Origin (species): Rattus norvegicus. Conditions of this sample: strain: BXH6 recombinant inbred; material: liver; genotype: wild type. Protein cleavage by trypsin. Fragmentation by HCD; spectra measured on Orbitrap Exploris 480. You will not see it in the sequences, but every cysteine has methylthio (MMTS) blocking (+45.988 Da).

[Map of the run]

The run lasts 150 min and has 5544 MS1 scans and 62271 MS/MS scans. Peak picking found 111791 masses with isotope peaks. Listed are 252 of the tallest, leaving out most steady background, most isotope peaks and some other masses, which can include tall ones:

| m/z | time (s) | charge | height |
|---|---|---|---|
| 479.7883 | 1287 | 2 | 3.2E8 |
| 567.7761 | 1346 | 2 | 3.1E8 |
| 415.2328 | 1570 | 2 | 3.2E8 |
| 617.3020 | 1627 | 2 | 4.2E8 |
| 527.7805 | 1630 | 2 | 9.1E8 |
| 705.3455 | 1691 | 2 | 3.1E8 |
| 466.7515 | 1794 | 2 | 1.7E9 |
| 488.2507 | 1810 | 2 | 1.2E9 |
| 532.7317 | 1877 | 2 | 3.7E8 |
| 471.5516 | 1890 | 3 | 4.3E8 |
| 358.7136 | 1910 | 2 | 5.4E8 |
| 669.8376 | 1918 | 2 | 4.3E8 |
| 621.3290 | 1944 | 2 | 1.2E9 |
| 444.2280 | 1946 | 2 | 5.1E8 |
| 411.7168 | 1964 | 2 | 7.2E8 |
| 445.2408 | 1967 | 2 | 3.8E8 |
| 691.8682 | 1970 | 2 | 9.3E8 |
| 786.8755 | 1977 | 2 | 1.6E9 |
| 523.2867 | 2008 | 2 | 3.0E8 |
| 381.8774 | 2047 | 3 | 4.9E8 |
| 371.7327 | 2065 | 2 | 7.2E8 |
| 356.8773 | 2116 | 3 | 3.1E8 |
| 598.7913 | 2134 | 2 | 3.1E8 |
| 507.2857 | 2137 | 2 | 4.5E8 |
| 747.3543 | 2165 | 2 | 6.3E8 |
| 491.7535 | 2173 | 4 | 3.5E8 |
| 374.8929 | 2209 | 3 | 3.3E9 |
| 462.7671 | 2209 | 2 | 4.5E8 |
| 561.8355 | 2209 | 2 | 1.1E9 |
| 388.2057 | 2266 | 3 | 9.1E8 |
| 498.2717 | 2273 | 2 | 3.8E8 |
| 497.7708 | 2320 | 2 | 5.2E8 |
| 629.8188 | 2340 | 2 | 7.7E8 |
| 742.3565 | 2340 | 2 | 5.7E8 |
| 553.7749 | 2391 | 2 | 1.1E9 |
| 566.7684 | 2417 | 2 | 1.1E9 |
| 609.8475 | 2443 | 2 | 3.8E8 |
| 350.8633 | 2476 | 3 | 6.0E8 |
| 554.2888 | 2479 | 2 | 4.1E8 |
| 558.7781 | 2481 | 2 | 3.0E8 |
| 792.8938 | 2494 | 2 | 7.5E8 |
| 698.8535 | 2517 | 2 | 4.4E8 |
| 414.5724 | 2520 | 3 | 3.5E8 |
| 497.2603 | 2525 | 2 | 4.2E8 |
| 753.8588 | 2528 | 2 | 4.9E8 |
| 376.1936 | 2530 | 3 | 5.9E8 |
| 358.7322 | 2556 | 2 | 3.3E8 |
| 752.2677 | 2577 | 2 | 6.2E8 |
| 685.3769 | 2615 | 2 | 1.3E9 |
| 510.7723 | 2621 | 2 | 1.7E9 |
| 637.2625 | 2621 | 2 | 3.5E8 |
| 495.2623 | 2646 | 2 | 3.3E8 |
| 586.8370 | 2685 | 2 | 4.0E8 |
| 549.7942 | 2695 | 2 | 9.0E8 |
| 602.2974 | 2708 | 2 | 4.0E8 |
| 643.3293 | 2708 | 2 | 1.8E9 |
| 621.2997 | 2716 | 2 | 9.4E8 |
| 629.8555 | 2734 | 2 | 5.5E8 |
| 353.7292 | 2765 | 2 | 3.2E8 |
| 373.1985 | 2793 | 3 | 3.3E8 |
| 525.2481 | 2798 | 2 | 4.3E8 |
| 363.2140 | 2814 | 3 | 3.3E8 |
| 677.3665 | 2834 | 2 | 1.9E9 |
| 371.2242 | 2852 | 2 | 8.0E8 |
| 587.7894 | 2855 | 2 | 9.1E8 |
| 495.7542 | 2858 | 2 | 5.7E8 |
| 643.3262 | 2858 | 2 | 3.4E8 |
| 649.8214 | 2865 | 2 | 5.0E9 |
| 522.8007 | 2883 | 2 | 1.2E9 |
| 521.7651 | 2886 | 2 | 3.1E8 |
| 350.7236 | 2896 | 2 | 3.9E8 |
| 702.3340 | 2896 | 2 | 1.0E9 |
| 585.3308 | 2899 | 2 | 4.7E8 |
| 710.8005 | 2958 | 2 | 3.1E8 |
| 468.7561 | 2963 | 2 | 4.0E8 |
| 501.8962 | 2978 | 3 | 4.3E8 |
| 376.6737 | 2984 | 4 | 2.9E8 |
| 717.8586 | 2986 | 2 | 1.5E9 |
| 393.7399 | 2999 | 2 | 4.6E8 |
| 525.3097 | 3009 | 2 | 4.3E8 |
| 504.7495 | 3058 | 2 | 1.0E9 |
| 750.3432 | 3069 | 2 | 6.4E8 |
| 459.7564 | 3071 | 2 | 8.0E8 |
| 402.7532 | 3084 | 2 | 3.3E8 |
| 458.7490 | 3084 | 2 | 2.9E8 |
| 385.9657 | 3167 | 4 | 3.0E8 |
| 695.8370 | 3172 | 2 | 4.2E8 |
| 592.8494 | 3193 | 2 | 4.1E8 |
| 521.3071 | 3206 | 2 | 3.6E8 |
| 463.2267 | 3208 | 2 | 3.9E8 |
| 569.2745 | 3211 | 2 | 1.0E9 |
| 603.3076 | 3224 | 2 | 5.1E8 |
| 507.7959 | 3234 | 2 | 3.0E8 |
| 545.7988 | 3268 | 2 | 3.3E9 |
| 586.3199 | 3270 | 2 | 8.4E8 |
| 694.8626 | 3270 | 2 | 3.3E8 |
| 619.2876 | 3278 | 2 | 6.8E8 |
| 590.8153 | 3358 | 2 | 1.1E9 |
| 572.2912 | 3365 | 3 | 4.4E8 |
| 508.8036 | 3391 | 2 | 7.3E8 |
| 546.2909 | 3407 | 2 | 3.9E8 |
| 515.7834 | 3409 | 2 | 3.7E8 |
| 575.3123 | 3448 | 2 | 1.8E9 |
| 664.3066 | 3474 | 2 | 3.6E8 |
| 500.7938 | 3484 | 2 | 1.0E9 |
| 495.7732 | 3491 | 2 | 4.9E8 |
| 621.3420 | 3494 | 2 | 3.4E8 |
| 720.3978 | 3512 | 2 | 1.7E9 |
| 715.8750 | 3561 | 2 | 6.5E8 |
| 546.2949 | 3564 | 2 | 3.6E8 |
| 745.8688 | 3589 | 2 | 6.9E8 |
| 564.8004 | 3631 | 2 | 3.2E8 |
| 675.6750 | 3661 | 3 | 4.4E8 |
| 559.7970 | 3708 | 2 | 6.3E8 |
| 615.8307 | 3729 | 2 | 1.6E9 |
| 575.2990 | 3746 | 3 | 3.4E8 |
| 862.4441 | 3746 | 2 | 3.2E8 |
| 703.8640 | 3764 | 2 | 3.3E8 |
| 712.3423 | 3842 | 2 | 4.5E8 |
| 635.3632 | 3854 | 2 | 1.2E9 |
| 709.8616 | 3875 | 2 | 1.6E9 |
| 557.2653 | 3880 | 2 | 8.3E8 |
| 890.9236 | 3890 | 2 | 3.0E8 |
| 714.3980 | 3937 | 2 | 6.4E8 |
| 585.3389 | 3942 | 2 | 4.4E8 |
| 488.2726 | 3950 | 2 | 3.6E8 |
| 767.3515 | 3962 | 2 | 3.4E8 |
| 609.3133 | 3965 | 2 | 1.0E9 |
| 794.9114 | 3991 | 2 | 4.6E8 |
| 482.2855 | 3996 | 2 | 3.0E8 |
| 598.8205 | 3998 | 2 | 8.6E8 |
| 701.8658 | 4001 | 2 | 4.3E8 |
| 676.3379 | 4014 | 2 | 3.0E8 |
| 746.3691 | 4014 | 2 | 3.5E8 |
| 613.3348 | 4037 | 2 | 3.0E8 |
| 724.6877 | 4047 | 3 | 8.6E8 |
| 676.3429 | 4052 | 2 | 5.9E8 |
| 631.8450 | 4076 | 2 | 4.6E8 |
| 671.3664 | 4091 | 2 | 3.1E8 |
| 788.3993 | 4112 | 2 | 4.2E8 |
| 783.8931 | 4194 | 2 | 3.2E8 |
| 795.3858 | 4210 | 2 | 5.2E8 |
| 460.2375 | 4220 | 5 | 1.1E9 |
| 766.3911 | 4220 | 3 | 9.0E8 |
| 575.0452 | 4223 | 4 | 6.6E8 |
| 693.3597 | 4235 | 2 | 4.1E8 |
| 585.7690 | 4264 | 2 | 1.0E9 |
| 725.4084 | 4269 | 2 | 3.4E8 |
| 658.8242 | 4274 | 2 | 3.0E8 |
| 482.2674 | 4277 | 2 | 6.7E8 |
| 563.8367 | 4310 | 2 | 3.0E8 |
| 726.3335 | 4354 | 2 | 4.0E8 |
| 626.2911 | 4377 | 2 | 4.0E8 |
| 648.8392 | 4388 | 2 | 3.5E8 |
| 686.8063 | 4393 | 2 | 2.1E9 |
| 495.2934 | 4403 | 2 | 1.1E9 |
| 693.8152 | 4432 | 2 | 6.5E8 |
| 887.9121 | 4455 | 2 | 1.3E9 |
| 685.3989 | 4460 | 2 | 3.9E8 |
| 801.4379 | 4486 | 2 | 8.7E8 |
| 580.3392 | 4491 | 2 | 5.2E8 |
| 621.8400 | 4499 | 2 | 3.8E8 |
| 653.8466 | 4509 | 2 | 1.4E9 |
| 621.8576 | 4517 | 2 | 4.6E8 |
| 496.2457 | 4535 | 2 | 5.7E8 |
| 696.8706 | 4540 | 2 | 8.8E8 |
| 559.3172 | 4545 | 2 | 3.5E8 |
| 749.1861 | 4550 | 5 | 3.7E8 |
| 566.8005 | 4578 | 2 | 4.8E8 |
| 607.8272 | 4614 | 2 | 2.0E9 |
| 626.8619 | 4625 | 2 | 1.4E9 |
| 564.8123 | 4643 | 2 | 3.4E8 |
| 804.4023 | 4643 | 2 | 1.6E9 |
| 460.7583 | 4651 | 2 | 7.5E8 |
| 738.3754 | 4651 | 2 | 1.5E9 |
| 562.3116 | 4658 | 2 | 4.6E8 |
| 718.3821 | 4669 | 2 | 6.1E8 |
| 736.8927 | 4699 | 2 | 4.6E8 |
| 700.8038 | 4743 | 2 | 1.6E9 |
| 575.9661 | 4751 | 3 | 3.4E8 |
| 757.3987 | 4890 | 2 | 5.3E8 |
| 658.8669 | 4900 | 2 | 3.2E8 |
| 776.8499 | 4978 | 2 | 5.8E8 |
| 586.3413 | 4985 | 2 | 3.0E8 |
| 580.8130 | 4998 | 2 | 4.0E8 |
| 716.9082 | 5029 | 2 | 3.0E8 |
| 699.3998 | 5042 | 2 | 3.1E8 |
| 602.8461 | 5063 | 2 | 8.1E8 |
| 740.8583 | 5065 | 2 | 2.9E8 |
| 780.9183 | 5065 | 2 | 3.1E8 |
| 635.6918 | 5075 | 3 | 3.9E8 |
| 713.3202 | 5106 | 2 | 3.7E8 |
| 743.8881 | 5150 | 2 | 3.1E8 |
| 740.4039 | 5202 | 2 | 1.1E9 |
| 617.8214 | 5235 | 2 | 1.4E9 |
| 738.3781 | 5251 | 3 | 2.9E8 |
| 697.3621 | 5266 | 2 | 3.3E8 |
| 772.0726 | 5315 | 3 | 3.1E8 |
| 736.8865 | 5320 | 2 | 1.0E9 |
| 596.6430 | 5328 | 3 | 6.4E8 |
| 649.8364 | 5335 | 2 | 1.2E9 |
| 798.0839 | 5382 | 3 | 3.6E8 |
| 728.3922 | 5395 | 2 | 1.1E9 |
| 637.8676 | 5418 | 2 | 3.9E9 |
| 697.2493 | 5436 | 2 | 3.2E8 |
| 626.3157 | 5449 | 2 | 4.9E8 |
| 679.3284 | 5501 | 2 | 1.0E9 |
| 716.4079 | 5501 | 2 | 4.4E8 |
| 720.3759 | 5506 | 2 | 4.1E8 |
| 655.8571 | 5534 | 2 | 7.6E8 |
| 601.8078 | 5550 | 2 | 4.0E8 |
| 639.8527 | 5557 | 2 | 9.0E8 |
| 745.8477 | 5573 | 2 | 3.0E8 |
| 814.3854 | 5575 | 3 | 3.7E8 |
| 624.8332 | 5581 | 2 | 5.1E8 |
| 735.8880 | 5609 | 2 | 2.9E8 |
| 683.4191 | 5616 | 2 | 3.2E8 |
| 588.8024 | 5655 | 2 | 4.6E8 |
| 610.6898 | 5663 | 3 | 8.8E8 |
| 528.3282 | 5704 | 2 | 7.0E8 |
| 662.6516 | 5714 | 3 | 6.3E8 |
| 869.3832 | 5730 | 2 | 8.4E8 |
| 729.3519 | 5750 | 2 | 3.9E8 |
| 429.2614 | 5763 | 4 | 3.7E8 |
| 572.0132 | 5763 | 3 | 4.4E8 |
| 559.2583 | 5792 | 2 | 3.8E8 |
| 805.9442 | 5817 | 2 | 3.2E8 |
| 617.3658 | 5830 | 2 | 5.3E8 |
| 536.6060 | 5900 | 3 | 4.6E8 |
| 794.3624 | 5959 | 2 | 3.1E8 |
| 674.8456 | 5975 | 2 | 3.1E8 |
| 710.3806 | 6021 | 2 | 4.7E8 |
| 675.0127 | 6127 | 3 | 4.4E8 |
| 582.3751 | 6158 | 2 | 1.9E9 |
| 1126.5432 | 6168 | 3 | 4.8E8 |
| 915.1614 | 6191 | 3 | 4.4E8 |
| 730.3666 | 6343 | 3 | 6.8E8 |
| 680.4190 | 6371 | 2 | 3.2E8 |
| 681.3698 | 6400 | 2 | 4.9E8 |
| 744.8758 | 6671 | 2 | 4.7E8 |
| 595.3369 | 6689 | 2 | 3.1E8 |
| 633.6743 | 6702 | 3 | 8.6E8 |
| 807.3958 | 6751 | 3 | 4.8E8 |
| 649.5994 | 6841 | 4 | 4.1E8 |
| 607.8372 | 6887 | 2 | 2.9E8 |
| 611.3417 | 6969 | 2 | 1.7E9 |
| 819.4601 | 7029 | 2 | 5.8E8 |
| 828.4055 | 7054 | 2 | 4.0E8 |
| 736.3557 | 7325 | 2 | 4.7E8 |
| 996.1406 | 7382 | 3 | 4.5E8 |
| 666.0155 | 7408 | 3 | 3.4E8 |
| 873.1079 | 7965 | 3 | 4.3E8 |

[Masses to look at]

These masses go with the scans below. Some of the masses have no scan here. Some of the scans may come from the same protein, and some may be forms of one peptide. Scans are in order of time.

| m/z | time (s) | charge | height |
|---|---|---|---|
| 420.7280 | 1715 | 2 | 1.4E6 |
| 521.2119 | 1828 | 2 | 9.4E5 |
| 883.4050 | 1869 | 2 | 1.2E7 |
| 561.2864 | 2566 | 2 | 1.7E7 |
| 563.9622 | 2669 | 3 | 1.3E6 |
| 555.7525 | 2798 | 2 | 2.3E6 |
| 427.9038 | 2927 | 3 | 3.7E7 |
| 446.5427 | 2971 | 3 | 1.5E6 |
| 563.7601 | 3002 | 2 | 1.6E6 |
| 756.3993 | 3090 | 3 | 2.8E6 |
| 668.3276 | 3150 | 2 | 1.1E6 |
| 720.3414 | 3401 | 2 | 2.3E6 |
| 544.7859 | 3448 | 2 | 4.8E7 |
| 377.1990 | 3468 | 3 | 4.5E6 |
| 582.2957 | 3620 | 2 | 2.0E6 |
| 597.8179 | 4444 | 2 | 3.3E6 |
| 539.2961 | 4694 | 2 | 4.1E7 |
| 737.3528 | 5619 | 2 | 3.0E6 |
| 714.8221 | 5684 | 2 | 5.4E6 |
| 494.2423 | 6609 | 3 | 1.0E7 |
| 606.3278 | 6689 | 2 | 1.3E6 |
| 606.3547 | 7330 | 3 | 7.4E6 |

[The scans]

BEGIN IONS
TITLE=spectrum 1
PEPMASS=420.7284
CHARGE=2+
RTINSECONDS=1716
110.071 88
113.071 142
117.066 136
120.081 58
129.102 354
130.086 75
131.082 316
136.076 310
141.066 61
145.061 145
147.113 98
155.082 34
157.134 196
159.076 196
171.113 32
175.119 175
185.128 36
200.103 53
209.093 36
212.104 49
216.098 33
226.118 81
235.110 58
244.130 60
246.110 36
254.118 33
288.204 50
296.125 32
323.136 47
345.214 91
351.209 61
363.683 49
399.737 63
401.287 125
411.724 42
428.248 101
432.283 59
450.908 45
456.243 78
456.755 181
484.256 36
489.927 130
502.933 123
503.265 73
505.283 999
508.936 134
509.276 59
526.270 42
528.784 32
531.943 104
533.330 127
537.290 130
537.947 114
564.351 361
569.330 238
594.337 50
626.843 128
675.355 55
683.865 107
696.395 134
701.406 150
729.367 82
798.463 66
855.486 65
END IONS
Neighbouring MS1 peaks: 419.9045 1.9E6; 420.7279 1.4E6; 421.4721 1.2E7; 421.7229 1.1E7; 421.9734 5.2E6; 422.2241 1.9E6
Peak assignments:
y1 +K	147.113
y4 +TAL	432.283
y5 +T	533.330
y6 +Y	696.395
b2 +GS	145.061
y1-H2O	129.102
y1-NH3	130.086
a2	117.066
precursor-H2O(2+)	411.724
imm. Y	136.076
Matches:
1. GSYTTALK	firm, 98%
From: SKI3 subunit of superkiller complex (Skic3, D3ZL50)

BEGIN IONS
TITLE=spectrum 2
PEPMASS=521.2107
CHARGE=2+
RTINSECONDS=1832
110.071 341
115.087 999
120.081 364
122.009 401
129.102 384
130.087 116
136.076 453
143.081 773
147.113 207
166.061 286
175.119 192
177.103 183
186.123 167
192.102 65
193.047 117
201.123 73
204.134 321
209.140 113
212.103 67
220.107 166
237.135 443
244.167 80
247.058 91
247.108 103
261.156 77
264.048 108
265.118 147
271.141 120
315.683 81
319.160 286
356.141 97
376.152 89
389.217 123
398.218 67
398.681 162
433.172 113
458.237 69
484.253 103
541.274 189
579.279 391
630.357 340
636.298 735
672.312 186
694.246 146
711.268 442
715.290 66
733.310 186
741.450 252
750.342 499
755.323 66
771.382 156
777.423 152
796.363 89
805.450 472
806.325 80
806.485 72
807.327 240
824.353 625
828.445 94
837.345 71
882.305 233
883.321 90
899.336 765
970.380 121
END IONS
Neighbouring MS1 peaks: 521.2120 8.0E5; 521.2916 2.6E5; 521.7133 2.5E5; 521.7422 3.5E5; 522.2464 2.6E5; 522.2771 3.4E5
Peak assignments:
y1 +K	147.113
y2 +G	204.134
y3 +D	319.160
y5 +PY	579.279
y6 +G	636.298
y7 +N	750.342
y8 +C	899.336
y9 +A	970.380
b2 +AA	143.081
y1-H2O	129.102
y1-NH3	130.087
y2-H2O	186.123
y7-NH3	733.310
y8-NH3	882.305
a2	115.087
CN internal	264.048
PYD internal	376.152
GPYD internal	433.172
imm. Y	136.076
Matches:
1. AACNGPYDGK	firm, 99%
From: Glyoxalase domain-containing protein 4 (Glod4, Q5I0D1)
Apparently also in the isolation window: AAQVMGPPDR/2 at m/z 521.26, with y1 175.119, b3 271.141, y4 484.253, y5 541.274, y6 672.312, y7 771.382

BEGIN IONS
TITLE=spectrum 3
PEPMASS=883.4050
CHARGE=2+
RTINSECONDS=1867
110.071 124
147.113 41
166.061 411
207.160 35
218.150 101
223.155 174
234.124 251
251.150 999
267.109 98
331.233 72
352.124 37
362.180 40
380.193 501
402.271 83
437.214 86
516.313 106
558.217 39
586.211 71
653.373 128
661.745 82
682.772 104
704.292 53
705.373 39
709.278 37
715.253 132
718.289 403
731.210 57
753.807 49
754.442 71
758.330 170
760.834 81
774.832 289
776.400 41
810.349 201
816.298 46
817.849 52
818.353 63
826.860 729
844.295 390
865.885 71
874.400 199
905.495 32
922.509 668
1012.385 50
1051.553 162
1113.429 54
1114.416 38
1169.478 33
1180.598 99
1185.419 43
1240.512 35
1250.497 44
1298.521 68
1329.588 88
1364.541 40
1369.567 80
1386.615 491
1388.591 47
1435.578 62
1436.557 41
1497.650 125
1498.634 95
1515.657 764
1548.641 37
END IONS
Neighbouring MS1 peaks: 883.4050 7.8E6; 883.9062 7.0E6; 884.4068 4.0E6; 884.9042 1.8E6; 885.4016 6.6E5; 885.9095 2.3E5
Peak assignments:
y1 +K	147.113
y2 +A	218.150
y3 +L	331.233
y4 +A	402.271
y5 +N	516.313
y6 +H	653.373
y9 +PAT	922.509
y10 +E	1051.553
y11 +E	1180.598
y12 +C	1329.588
y13 +G	1386.615
y14 +E	1515.657
y14(2+)	758.330
y15(2+) +H	826.860
b2 +IH	251.150
b3 +E	380.193
b4 +G	437.214
b5 +C	586.211
b6 +E	715.253
b7 +E	844.295
b9 +PA	1012.385
b10 +T	1113.429
b11 +H	1250.497
b12 +N	1364.541
b12(2+)	682.772
b13 +A	1435.578
b13(2+)	718.289
b14(2+) +L	774.832
b15(2+) +A	810.349
y14-H2O	1497.650
y14-NH3	1498.634
y15-H2O(2+)	817.849
y15-NH3(2+)	818.353
b3-H2O	362.180
b13-H2O(2+)	709.278
a2	223.155
a5	558.217
a7	816.298
precursor-H2O(2+)	874.400
HE internal	267.109
imm. H	110.071
Matches:
1. IHEGCEEPATHNALAK	firm, 99%
From: Clathrin heavy chain 1 (Cltc, P11442)

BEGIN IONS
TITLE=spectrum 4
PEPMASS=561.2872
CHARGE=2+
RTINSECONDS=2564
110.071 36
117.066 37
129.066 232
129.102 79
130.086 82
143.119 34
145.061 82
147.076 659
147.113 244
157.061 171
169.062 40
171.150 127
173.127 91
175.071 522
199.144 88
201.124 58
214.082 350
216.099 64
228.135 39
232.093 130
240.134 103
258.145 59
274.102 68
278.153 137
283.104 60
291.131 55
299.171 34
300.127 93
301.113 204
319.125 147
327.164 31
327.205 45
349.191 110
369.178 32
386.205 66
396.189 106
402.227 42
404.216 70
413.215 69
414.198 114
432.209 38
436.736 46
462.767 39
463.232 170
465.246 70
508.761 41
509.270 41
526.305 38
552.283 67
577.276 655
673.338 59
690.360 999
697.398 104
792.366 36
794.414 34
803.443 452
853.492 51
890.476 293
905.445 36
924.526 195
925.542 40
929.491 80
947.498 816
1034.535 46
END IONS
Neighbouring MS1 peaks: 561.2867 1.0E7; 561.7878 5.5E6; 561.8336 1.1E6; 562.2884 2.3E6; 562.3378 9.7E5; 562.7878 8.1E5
Peak assignments:
y1 +K	147.113
y2 +M	278.153
y3 +A	349.191
y4 +N	463.232
y5 +N	577.276
y6 +L	690.360
y7 +L	803.443
y7(2+)	402.227
y8 +S	890.476
y9 +G	947.498
y10 +S	1034.535
b2 +SS	175.071
b3 +G	232.093
b4 +S	319.125
b5 +L	432.209
y1-H2O	129.102
y1-NH3	130.086
y6-NH3	673.338
y8-H2O(2+)	436.736
y9-H2O	929.491
y9-H2O(2+)	465.246
y10-H2O(2+)	508.761
b2-H2O	157.061
b3-H2O	214.082
b4-H2O	301.113
b5-H2O	414.198
a2	147.076
a4	291.131
a5	404.216
precursor-H2O(2+)	552.283
SG-CO internal	117.066
SG internal	145.061
SL-CO internal	173.127
SL internal	201.124
LN internal	228.135
GSL-H2O internal	240.134
GSL internal	258.145
LNNA internal	413.215
Matches:
1. SSGSLLNNAMK	firm, 99%
From: Alpha-1-inhibitor 3 (A1i3, P14046) (or a close relative)
Apparently also in the isolation window: VVAGVASALAHK/2 at m/z 561.84, with b2 199.144, b4 327.205, y7 697.398, y9 853.492, y10 924.526

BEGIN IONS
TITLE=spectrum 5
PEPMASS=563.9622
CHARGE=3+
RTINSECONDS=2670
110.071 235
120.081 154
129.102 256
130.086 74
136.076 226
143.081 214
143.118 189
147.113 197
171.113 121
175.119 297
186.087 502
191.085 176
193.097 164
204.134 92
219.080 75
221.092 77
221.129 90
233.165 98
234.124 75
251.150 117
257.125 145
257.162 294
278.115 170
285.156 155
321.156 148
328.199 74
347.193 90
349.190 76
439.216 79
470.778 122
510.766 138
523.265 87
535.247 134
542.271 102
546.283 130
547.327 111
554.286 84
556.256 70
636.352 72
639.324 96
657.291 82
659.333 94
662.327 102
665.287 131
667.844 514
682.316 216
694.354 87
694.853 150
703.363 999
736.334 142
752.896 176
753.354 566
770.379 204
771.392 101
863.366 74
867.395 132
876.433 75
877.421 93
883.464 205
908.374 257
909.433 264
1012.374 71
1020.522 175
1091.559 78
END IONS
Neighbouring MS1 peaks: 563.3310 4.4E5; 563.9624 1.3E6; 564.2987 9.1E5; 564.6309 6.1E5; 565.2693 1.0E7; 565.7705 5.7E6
Peak assignments:
y1 +K	147.113
y2 +G	204.134
y5 +SNH	542.271
y6 +D	657.291
y7 +L	770.379
y8 +I	883.464
y9 +H	1020.522
y9(2+)	510.766
y10 +A	1091.559
y10(2+)	546.283
y13(2+) +GSV	667.844
y14(2+) +A	703.363
y15(2+) +V	752.896
b3 +GGA	186.087
b4 +V	285.156
y1-H2O	129.102
y1-NH3	130.086
y7-NH3	753.354
y13-NH3(2+)	659.333
y14-H2O(2+)	694.354
y14-NH3(2+)	694.853
a4	257.162
AV-CO internal	143.118
AV internal	171.113
HI internal	251.150
imm. H	110.071
Matches:
1. GGAVAGSVAHILDSNHGK	firm, 99%
From: SKI3 subunit of superkiller complex (Skic3, D3ZL50)

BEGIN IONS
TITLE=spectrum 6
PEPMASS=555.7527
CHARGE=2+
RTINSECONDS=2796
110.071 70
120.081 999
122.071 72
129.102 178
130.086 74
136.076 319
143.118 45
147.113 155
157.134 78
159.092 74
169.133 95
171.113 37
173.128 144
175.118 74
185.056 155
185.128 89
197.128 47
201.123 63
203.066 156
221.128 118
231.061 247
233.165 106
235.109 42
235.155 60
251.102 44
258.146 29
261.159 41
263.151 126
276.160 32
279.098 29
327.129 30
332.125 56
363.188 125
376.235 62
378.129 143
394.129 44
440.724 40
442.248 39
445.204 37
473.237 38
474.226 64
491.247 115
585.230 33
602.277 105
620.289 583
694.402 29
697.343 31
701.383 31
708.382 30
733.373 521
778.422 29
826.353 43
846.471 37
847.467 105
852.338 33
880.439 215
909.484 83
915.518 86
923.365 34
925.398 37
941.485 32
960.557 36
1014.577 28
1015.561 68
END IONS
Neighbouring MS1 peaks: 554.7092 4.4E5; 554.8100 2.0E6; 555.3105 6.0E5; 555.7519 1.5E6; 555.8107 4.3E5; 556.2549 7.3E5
Peak assignments:
y1 +K	147.113
y3 +SE	363.188
y4 +Q	491.247
y5 +E	620.289
y6 +L	733.373
y7 +F	880.439
y7(2+)	440.724
b2 +DD	231.061
b3 +F	378.129
y1-H2O	129.102
y1-NH3	130.086
y2-H2O	258.146
y4-H2O	473.237
y5-H2O	602.277
a2	203.066
FL-CO internal	233.165
FL internal	261.159
imm. F	120.081
Matches:
1. DDFLEQSEK	firm, 99%
From: Serpin family F member 2 (Serpinf2, A0A8I6AQI7)

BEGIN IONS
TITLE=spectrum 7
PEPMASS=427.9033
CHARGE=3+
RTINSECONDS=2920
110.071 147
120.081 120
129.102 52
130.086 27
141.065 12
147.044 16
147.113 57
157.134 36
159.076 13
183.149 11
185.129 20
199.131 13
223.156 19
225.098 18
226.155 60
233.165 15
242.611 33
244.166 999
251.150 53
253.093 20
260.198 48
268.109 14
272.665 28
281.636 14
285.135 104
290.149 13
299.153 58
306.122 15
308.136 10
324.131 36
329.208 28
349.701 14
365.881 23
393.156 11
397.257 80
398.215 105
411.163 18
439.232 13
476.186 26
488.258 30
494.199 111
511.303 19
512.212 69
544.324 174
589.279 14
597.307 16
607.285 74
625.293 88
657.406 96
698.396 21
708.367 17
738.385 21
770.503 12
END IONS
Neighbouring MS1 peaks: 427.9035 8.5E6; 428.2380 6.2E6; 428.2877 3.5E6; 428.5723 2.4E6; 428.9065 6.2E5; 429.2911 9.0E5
Peak assignments:
y1 +K	147.113
y2 +L	260.198
y3 +H	397.257
y3(2+)	199.131
y4 +F	544.324
y4(2+)	272.665
y5 +L	657.406
y5(2+)	329.208
y6 +L	770.503
y9(3+) +HST	365.881
b3 +ADH	324.131
b4 +S	411.163
b5 +T	512.212
b6 +L	625.293
b7 +L	738.385
y1-H2O	129.102
y1-NH3	130.086
b3-H2O	306.122
b4-H2O	393.156
b5-H2O	494.199
b6-H2O	607.285
a2	159.076
HL-CO internal	223.156
HS internal	225.098
HL internal	251.150
DH internal	253.093
FH internal	285.135
HSTL internal	439.232
LLFH internal	511.303
imm. H	110.071
imm. F	120.081
Matches:
1. ADHSTLLFHLK	firm, 99%
From: Asialoglycoprotein receptor 2 (Asgr2, P08290)

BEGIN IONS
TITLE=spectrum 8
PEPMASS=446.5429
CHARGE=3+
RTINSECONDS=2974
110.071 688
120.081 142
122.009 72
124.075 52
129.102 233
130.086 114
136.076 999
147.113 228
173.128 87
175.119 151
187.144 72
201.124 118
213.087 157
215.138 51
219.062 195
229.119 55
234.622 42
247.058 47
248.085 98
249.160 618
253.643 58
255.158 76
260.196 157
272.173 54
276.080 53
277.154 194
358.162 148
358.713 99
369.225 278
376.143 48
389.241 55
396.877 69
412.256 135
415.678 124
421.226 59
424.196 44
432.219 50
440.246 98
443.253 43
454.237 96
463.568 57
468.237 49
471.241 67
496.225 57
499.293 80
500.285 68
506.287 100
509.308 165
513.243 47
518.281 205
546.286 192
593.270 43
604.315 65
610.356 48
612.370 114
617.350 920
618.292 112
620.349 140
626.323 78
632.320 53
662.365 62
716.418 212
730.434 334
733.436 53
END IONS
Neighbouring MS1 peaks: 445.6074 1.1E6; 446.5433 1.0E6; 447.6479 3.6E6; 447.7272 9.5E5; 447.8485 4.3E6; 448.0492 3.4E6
Peak assignments:
y1 +R	175.119
y2 +P	272.173
y3 +P	369.225
y4 +H	506.287
y4(2+)	253.643
y6 +PI	716.418
y6(2+)	358.713
y7(2+) +Y	440.246
y9(2+) +PD	546.286
y10(3+) +P	396.877
b2 +CP	247.058
a1	122.009
a2	219.062
imm. H	110.071
imm. Y	136.076
Matches:
1. CPPDYPIHPPR	firm, 99%
From: Ubiquitin-conjugating enzyme E2 Z (Ube2z, Q3B7D1)
Apparently also in the isolation window: YLVEEIK/2 at m/z 447.25, with y1 147.113, y2 260.196, b2 277.154, y3 389.241, y4 518.281, y5 617.350, y6 730.434

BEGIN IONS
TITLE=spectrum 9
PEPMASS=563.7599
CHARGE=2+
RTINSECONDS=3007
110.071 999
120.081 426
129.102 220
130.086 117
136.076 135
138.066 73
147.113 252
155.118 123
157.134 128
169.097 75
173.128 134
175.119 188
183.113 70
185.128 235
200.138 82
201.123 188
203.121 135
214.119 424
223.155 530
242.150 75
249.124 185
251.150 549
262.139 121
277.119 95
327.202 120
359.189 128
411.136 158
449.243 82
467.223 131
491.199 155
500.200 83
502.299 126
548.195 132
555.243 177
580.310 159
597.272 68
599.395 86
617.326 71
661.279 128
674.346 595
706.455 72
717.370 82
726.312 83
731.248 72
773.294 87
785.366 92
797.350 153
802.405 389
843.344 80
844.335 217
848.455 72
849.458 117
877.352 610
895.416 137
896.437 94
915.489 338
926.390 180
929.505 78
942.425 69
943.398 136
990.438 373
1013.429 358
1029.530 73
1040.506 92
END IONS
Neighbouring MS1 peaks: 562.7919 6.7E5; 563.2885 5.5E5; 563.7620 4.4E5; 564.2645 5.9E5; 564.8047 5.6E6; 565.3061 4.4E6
Peak assignments:
y1 +K	147.113
y5	597.272
y6 +E	726.312
y7 +A	797.350
y8 +E	926.390
y9 +S	1013.429
b2 +IS	201.123
y1-H2O	129.102
y1-NH3	130.086
b2-H2O	183.113
a2	173.128
precursor-NH3(2+)	555.243
Matches:
1. ISEAESLCTK	good, 90%
From: SKI3 subunit of superkiller complex (Skic3, D3ZL50)

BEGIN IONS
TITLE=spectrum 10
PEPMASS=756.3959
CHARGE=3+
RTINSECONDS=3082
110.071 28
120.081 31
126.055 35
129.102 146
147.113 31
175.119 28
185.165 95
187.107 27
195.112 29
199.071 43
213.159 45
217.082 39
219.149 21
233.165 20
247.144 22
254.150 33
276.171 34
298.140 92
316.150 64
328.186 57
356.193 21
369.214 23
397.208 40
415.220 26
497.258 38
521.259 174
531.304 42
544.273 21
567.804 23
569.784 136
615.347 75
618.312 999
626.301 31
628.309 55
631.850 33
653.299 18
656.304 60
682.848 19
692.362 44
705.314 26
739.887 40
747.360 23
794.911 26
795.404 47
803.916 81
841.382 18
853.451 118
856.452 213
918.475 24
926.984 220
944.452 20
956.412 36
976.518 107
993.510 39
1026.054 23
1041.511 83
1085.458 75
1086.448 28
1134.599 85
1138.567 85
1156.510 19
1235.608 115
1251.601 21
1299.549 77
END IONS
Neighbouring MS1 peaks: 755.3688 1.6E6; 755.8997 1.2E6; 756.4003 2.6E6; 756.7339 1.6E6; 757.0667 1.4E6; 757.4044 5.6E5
Peak assignments:
y1 +K	147.113
y6	615.347
y10	1134.599
y10(2+)	567.804
y11(2+) +K	631.850
y13(2+) +TD	739.887
y14(2+) +Q	803.916
y15(2+) +V	853.451
y16(2+) +F	926.984
y17(2+) +V	976.518
y18(2+) +V	1026.054
b2 +ES	217.082
b3 +V	316.150
b4 +V	415.220
y1-H2O	129.102
y14-H2O(2+)	794.911
y14-NH3(2+)	795.404
y16-NH3(2+)	918.475
b2-H2O	199.071
b3-H2O	298.140
b4-H2O	397.208
b5-H2O	544.273
imm. F	120.081
Matches:
1. ESVVFVQTDKPMYKPGQSVK	firm, 99%
From: Alpha-1-inhibitor 3 (A1i3, P14046) (or a close relative)
Apparently also in the isolation window: FKPPPPNSDIGWR/2 at m/z 755.90, with y1 175.119, b2 276.171, y4 531.304, y8 944.452, y9 1041.511, y10 1138.567, y11 1235.608

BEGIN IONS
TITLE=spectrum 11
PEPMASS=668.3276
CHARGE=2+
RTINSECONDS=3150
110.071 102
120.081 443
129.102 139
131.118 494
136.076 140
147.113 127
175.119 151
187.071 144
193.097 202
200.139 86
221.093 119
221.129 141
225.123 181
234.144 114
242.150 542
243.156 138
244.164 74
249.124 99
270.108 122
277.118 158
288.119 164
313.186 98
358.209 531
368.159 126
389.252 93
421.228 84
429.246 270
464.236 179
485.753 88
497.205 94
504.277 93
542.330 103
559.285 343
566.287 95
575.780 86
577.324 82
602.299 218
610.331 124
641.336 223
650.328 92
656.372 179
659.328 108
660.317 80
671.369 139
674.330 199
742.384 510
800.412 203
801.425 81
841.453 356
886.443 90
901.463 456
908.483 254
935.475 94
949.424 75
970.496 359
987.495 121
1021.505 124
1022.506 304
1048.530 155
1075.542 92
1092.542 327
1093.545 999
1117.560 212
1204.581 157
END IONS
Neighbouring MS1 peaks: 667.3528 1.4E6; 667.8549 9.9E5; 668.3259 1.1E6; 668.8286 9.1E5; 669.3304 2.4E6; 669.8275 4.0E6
Peak assignments:
y1 +K	147.113
y3 +PN	358.209
y4 +A	429.246
y5 +I	542.330
y6 +E	671.369
y7 +E	800.412
y8 +T	901.463
y9 +F	1048.530
b2 +AD	187.071
b3 +T	288.119
y1-H2O	129.102
y10-H2O(2+)	566.287
b3-H2O	270.108
imm. F	120.081
Matches:
1. ADTFTEEIAPNK	firm, 99%
From: Enhancer trap locus 4 (Etl4, A0A8I6GEH8)
Apparently also in the isolation window: LQASDELLTESK/2 at m/z 667.35, with y2 234.144, b2 242.150, b3 313.186, y4 464.236, y9 1021.505, y10 1092.542

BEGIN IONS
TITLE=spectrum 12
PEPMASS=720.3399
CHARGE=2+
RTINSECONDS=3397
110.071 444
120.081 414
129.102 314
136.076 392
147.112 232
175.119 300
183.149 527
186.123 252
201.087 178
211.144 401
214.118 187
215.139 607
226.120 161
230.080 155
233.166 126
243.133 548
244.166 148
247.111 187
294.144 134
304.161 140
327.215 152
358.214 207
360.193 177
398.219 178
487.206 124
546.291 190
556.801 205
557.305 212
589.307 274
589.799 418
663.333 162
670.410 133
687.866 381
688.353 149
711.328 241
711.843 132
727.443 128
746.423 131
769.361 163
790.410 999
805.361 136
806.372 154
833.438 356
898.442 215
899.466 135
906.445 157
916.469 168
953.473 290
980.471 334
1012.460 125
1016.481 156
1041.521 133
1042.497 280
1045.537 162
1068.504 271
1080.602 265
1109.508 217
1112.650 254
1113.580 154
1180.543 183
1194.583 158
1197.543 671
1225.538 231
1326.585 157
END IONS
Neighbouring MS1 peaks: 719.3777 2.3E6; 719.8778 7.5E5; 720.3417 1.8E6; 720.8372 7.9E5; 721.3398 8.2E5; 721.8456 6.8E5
Peak assignments:
y1 +K	147.112
y2 +P	244.166
y7	790.410
y8 +Y	953.473
y9 +D	1068.504
y10 +E	1197.543
y11 +E	1326.585
b2 +LE	243.133
b4 +ED	487.206
y1-H2O	129.102
a2	215.139
precursor-H2O(2+)	711.328
imm. F	120.081
imm. Y	136.076
Matches:
1. LEEDYPQFSSPK	firm, 99%
From: Serpin family F member 2 (Serpinf2, A0A8I6AQI7)

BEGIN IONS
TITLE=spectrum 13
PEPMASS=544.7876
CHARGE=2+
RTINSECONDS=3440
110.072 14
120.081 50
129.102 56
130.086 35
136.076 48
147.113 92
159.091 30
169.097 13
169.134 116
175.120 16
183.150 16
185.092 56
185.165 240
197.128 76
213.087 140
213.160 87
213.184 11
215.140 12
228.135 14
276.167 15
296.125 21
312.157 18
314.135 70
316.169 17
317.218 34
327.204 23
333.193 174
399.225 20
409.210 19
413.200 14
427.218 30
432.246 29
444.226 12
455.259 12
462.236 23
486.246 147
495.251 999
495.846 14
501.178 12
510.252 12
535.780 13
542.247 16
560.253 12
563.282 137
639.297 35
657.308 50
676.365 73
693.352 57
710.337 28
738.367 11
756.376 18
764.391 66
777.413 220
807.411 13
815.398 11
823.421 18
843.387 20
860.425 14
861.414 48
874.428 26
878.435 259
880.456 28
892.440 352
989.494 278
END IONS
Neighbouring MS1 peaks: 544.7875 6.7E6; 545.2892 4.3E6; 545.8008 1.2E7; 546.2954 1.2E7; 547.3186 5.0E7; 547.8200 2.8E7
Peak assignments:
y1 +K	147.113
y2 +W	333.193
y3 +E	462.236
y4 +T	563.282
y5 +I	676.365
y6 +T	777.413
y7 +D	892.440
y8 +P	989.494
y8(2+)	495.251
b2 +VP	197.128
b3 +D	312.157
b4 +T	413.200
b7 +ITE	756.376
y1-H2O	129.102
y1-NH3	130.086
y2-NH3	316.169
y3-H2O	444.226
y7-H2O	874.428
y8-H2O(2+)	486.246
b7-H2O	738.367
a2	169.134
precursor-H2O(2+)	535.780
PD-CO internal	185.092
PD internal	213.087
TI internal	215.140
PDT-H2O internal	296.125
PDT internal	314.135
PDTI internal	427.218
PDTITE internal	657.308
imm. W	159.091
Matches:
1. VPDTITEWK	firm, 99%
From: Alpha-1-inhibitor 3 (A1i3, P14046) (or a close relative)

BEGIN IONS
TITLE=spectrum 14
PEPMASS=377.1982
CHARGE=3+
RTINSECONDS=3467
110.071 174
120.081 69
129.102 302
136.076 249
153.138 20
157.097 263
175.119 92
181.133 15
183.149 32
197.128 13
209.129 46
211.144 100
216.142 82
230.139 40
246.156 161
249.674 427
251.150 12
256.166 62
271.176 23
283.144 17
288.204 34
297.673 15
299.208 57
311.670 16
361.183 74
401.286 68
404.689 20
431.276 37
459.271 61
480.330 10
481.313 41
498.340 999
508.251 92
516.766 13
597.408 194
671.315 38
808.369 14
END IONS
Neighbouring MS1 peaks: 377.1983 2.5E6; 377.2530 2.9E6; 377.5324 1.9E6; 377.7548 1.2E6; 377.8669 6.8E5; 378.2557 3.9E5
Peak assignments:
y4	508.251
y5 +Y	671.315
b4	459.271
b4(2+)	230.139
b5(2+) +Y	311.670
y1-H2O	129.102
a4	431.276
imm. Y	136.076
Matches:
1. MKKAYMETK	speculative, 35%
From: RCG64286 (rCG_64286, A6IQ08), if the peptide is right

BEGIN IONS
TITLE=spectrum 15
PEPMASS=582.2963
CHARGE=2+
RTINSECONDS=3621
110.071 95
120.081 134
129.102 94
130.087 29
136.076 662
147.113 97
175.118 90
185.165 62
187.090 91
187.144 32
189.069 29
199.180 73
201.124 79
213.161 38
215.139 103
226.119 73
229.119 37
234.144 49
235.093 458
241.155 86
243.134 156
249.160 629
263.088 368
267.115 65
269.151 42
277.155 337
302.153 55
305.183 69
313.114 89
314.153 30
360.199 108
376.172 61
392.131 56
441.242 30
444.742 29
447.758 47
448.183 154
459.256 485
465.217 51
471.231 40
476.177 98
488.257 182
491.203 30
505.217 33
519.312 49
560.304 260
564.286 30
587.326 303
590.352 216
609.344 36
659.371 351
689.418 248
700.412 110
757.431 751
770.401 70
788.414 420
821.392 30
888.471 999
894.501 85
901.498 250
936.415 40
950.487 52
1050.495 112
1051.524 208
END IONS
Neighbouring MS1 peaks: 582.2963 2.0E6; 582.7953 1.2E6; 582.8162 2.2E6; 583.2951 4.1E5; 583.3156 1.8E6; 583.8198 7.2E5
Peak assignments:
y1 +K	147.113
y2 +S	234.144
y4 +PQ	459.256
y5 +T	560.304
y6 +V	659.371
y7 +E	788.414
y8 +I	901.498
y9 +C	1050.495
b2 +LC	263.088
b3 +I	376.172
b4 +E	505.217
y1-H2O	129.102
y1-NH3	130.087
y4-H2O	441.242
y7-H2O	770.401
a2	235.093
CIE internal	392.131
Matches:
1. LCIEVTPQSK	firm, 99%
From: ATP-binding cassette sub-family E member 1 (Abce1, A6IYH8)
Apparently also in the isolation window: LYMGLVQGQR/2 at m/z 582.82, with y1 175.118, b2 277.155, y3 360.199, b4 465.217, y4 488.257, y5 587.326, y6 700.412, y7 757.431, y8 888.471

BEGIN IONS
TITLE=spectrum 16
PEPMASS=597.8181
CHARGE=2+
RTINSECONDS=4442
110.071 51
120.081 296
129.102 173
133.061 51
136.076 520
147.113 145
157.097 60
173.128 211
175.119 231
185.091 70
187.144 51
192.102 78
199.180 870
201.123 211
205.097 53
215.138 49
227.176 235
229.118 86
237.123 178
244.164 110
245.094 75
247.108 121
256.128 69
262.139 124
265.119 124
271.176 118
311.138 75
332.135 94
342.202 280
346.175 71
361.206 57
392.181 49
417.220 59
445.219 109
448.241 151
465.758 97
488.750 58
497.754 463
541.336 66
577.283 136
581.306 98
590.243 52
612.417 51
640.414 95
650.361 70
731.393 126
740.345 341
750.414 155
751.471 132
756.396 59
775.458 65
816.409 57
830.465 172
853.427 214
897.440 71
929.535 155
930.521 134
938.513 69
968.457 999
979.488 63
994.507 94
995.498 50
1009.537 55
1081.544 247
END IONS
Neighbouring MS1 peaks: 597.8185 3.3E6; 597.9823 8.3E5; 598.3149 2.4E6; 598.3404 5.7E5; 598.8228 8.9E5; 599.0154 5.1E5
Peak assignments:
y1 +K	147.113
y2 +D	262.139
y3 +V	361.206
y4 +S	448.241
y5 +E	577.283
y6 +Y	740.345
y7 +L	853.427
y8 +D	968.457
y9 +L	1081.544
b2 +LL	227.176
b3 +D	342.202
y1-H2O	129.102
b7-H2O	816.409
a2	199.180
LD-CO internal	201.123
LD internal	229.118
DLY internal	392.181
imm. Y	136.076
Matches:
1. LLDLYESVDK	firm, 99%
From: SKI3 subunit of superkiller complex (Skic3, D3ZL50)

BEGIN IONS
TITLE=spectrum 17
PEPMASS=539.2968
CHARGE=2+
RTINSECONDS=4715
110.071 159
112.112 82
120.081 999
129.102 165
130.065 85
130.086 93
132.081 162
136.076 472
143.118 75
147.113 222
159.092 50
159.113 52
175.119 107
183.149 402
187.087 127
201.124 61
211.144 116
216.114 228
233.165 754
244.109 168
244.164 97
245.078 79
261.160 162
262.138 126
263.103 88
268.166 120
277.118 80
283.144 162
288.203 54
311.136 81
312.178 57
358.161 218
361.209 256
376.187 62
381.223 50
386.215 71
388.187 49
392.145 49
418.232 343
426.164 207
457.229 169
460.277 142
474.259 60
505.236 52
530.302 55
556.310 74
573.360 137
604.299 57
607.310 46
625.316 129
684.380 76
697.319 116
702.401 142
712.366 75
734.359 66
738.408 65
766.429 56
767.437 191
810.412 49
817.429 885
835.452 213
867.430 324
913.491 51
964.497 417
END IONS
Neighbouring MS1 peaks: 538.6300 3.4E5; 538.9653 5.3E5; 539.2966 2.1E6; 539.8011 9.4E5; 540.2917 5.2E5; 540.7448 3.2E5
Peak assignments:
y1 +K	147.113
y2 +D	262.138
y3 +V	361.209
y4 +V	460.277
y5 +L	573.360
y6 +E	702.401
y7 +D	817.429
y8 +F	964.497
b2 +LF	261.160
b3 +D	376.187
b4 +E	505.236
y1-H2O	129.102
y1-NH3	130.086
a2	233.165
DE internal	245.078
FD internal	263.103
DEL internal	358.161
FDE internal	392.145
DELV internal	457.229
imm. F	120.081
Matches:
1. LFDELVVDK	firm, 99%
From: Alpha-1-inhibitor 3 (A1i3, P14046) (or a close relative)

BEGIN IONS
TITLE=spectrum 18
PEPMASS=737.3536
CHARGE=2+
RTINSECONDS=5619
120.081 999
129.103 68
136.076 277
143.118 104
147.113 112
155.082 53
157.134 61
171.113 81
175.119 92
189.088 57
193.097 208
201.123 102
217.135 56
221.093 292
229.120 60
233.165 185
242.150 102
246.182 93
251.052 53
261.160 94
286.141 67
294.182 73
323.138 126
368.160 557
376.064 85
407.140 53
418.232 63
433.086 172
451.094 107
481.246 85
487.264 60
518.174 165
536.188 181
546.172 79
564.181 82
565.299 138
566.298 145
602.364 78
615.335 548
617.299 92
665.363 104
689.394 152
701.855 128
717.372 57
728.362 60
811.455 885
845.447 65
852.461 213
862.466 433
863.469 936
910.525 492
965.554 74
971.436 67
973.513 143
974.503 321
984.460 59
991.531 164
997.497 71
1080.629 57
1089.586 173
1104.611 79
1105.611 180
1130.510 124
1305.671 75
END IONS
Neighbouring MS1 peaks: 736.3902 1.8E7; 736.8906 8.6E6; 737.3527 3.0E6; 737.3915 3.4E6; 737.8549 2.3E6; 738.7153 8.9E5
Peak assignments:
y1 +K	147.113
y5	615.335
y7 +PV	811.455
y8 +V	910.525
y10 +GI	1080.629
b4	451.094
b5 +I	564.181
y1-H2O	129.103
b3-H2O	376.064
b4-H2O	433.086
b5-H2O	546.172
a2	251.052
a5	536.188
DGI internal	286.141
PVP internal	294.182
Matches:
1. ECDGIVPVPLEEK	firm, 99%
From: Small ribosomal subunit protein bS6m (Mrps6, F1M6D0)
Apparently also in the isolation window: GYFIQPTVFGDVK/2 at m/z 735.89, with b2 221.093, y2 246.182, b3 368.160, y4 418.232, b4 481.246, y5 565.299, y8 862.466

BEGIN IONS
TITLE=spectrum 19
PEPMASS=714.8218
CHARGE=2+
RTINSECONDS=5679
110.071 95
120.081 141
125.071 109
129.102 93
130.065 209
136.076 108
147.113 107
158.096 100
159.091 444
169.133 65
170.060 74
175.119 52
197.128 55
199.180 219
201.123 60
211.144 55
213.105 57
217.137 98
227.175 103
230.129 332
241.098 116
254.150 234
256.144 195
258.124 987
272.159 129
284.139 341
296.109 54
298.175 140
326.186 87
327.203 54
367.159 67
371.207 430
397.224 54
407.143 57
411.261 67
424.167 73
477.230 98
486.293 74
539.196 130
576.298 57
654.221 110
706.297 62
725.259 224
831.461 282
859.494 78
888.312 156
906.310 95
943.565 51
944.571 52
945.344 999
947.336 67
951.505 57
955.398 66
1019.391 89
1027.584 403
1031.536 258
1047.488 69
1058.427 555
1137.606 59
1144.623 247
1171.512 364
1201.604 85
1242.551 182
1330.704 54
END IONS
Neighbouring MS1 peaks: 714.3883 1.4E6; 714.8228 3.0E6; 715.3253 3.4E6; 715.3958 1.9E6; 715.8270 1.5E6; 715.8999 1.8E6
Peak assignments:
y1 +K	147.113
y2 +C	296.109
y3 +Q	424.167
y4 +D	539.196
y5 +D	654.221
y6 +A	725.259
y8 +GY	945.344
y9 +L	1058.427
y10 +L	1171.512
y11 +A	1242.551
b2 +WA	258.124
b3 +L	371.207
y1-H2O	129.102
y3-NH3	407.143
a2	230.129
LL-CO internal	199.180
LL internal	227.175
imm. Y	136.076
imm. W	159.091
Matches:
1. WALLGYADDQCK	firm, 99%
From: Glyoxalase domain-containing protein 4 (Glod4, Q5I0D1)

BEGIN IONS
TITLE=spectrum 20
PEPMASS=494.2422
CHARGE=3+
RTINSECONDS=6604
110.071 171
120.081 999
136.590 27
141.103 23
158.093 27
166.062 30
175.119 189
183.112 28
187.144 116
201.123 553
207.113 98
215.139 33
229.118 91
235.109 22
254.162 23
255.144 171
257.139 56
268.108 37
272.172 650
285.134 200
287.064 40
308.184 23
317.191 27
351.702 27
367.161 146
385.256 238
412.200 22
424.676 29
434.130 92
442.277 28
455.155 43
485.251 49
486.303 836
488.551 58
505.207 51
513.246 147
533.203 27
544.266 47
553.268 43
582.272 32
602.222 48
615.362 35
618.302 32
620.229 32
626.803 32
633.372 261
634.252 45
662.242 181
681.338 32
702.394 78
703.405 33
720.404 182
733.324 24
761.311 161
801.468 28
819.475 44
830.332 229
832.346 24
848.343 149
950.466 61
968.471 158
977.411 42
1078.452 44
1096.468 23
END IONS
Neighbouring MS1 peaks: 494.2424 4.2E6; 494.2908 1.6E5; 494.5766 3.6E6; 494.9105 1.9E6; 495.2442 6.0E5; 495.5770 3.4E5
Peak assignments:
y1 +R	175.119
y2 +P	272.172
y2(2+)	136.590
y3 +I	385.256
y4 +T	486.303
y5 +F	633.372
y5(2+)	317.191
y6 +S	720.404
y7 +V	819.475
y8 +C	968.471
y9(2+) +H	553.268
y10(2+) +F	626.803
b2 +DL	229.118
b4 +FH	513.246
b5 +C	662.242
b6 +V	761.311
b7 +S	848.343
b7(2+)	424.676
b9 +FT	1096.468
y1-NH3	158.093
y2-H2O	254.162
y2-NH3	255.144
y5-H2O	615.362
y5-H2O(2+)	308.184
y6-H2O	702.394
y6-H2O(2+)	351.702
y7-H2O	801.468
y8-H2O	950.466
y9-H2O(2+)	544.266
b7-H2O	830.332
b9-H2O	1078.452
a2	201.123
a4	485.251
a5	634.252
TI-CO internal	187.144
SF-CO internal	207.113
TI internal	215.139
SF internal	235.109
FH-CO internal	257.139
FH internal	285.134
HC internal	287.064
FHC internal	434.130
FHCV internal	533.203
imm. H	110.071
imm. F	120.081
Matches:
1. DLFHCVSFTIPR	fair, 75%
2. DLFHCVSFTLPR	speculative, 25%
The sequence fits with Ile and with Leu.
From: Alpha-1-inhibitor 3 (A1i3, P14046)

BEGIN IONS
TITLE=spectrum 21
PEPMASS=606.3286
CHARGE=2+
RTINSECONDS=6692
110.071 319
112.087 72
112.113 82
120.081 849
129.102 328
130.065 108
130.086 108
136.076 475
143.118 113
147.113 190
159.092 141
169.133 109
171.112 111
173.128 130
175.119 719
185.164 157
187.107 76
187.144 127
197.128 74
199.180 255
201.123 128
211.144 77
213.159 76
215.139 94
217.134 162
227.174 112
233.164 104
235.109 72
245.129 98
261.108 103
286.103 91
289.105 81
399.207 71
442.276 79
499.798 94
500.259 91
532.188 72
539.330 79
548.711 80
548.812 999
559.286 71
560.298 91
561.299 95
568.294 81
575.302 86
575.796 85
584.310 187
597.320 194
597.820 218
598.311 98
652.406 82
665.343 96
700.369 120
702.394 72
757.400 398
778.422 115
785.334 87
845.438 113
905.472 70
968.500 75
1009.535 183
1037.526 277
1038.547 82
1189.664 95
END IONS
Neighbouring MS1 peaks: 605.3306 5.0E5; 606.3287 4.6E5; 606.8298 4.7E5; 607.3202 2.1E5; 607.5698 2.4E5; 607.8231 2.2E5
Peak assignments:
y1 +R	175.119
y3 +HS	399.207
y4 +T	500.259
y6 +EK	757.400
b6	584.310
b10	1037.526
y2-NH3	245.129
precursor-H2O(2+)	597.320
precursor-NH3(2+)	597.820
imm. H	110.071
imm. R-NH3	112.087
Matches:
1. KASAPEKTHSR	good, 95%
From: Zinc finger protein 707-like 1 (Zfp707l1, A0A8I6AH96)

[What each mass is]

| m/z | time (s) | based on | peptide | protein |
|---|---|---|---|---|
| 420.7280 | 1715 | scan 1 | GSYTTALK | Skic3 |
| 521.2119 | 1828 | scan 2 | AACNGPYDGK | Glod4 |
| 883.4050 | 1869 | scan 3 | IHEGCEEPATHNALAK | Cltc |
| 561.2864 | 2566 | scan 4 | SSGSLLNNAMK | A1i3 (or a close relative) |
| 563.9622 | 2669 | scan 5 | GGAVAGSVAHILDSNHGK | Skic3 |
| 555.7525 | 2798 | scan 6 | DDFLEQSEK | Serpinf2 |
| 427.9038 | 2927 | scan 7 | ADHSTLLFHLK | Asgr2 |
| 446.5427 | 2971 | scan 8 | CPPDYPIHPPR | Ube2z |
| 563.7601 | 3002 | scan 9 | ISEAESLCTK | Skic3 |
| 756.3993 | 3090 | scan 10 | ESVVFVQTDKPMYKPGQSVK | A1i3 (or a close relative) |
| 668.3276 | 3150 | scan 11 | ADTFTEEIAPNK | Etl4 |
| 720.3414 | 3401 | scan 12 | LEEDYPQFSSPK | Serpinf2 |
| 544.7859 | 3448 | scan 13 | VPDTITEWK | A1i3 (or a close relative) |
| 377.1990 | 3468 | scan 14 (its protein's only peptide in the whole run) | MKKAYMETK (only a guess) | RCG64286 (A6IQ08), if the peptide is right (rests on one peptide) |
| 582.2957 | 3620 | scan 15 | LCIEVTPQSK | Abce1 |
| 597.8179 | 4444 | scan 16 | LLDLYESVDK | Skic3 |
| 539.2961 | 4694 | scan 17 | LFDELVVDK | A1i3 (or a close relative) |
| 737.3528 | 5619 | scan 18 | ECDGIVPVPLEEK | Mrps6 |
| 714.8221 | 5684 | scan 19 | WALLGYADDQCK | Glod4 |
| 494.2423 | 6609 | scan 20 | DLFHCVSFTIPR (I or L uncertain) | A1i3 |
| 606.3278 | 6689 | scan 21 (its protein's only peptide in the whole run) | KASAPEKTHSR | Zfp707l1 (rests on one peptide) |
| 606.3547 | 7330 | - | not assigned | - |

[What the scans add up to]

- Scans 1, 5, 9 and 16: 4 peptides of SKI3 subunit of superkiller complex (Skic3, D3ZL50). These scans cover residues 103-112, 612-619, 1212-1229 and 1341-1350 of its 1563 residues.
- Scans 2 and 19: 2 peptides of Glyoxalase domain-containing protein 4 (Glod4, Q5I0D1). These scans cover residues 43-52 and 172-183 of its 298 residues.
- Scans 4, 10, 13, 17 and 20: 5 peptides of Alpha-1-inhibitor 3 (A1i3, P14046). These scans cover residues 73-93, 126-145, 761-769 and 1085-1095 of its 1477 residues. 4 of the peptides could also come from a close relative.
- Scans 6 and 12: 2 peptides of Serpin family F member 2 (Serpinf2, A0A8I6AQI7). These scans cover residues 246-254 and 550-561 of its 561 residues.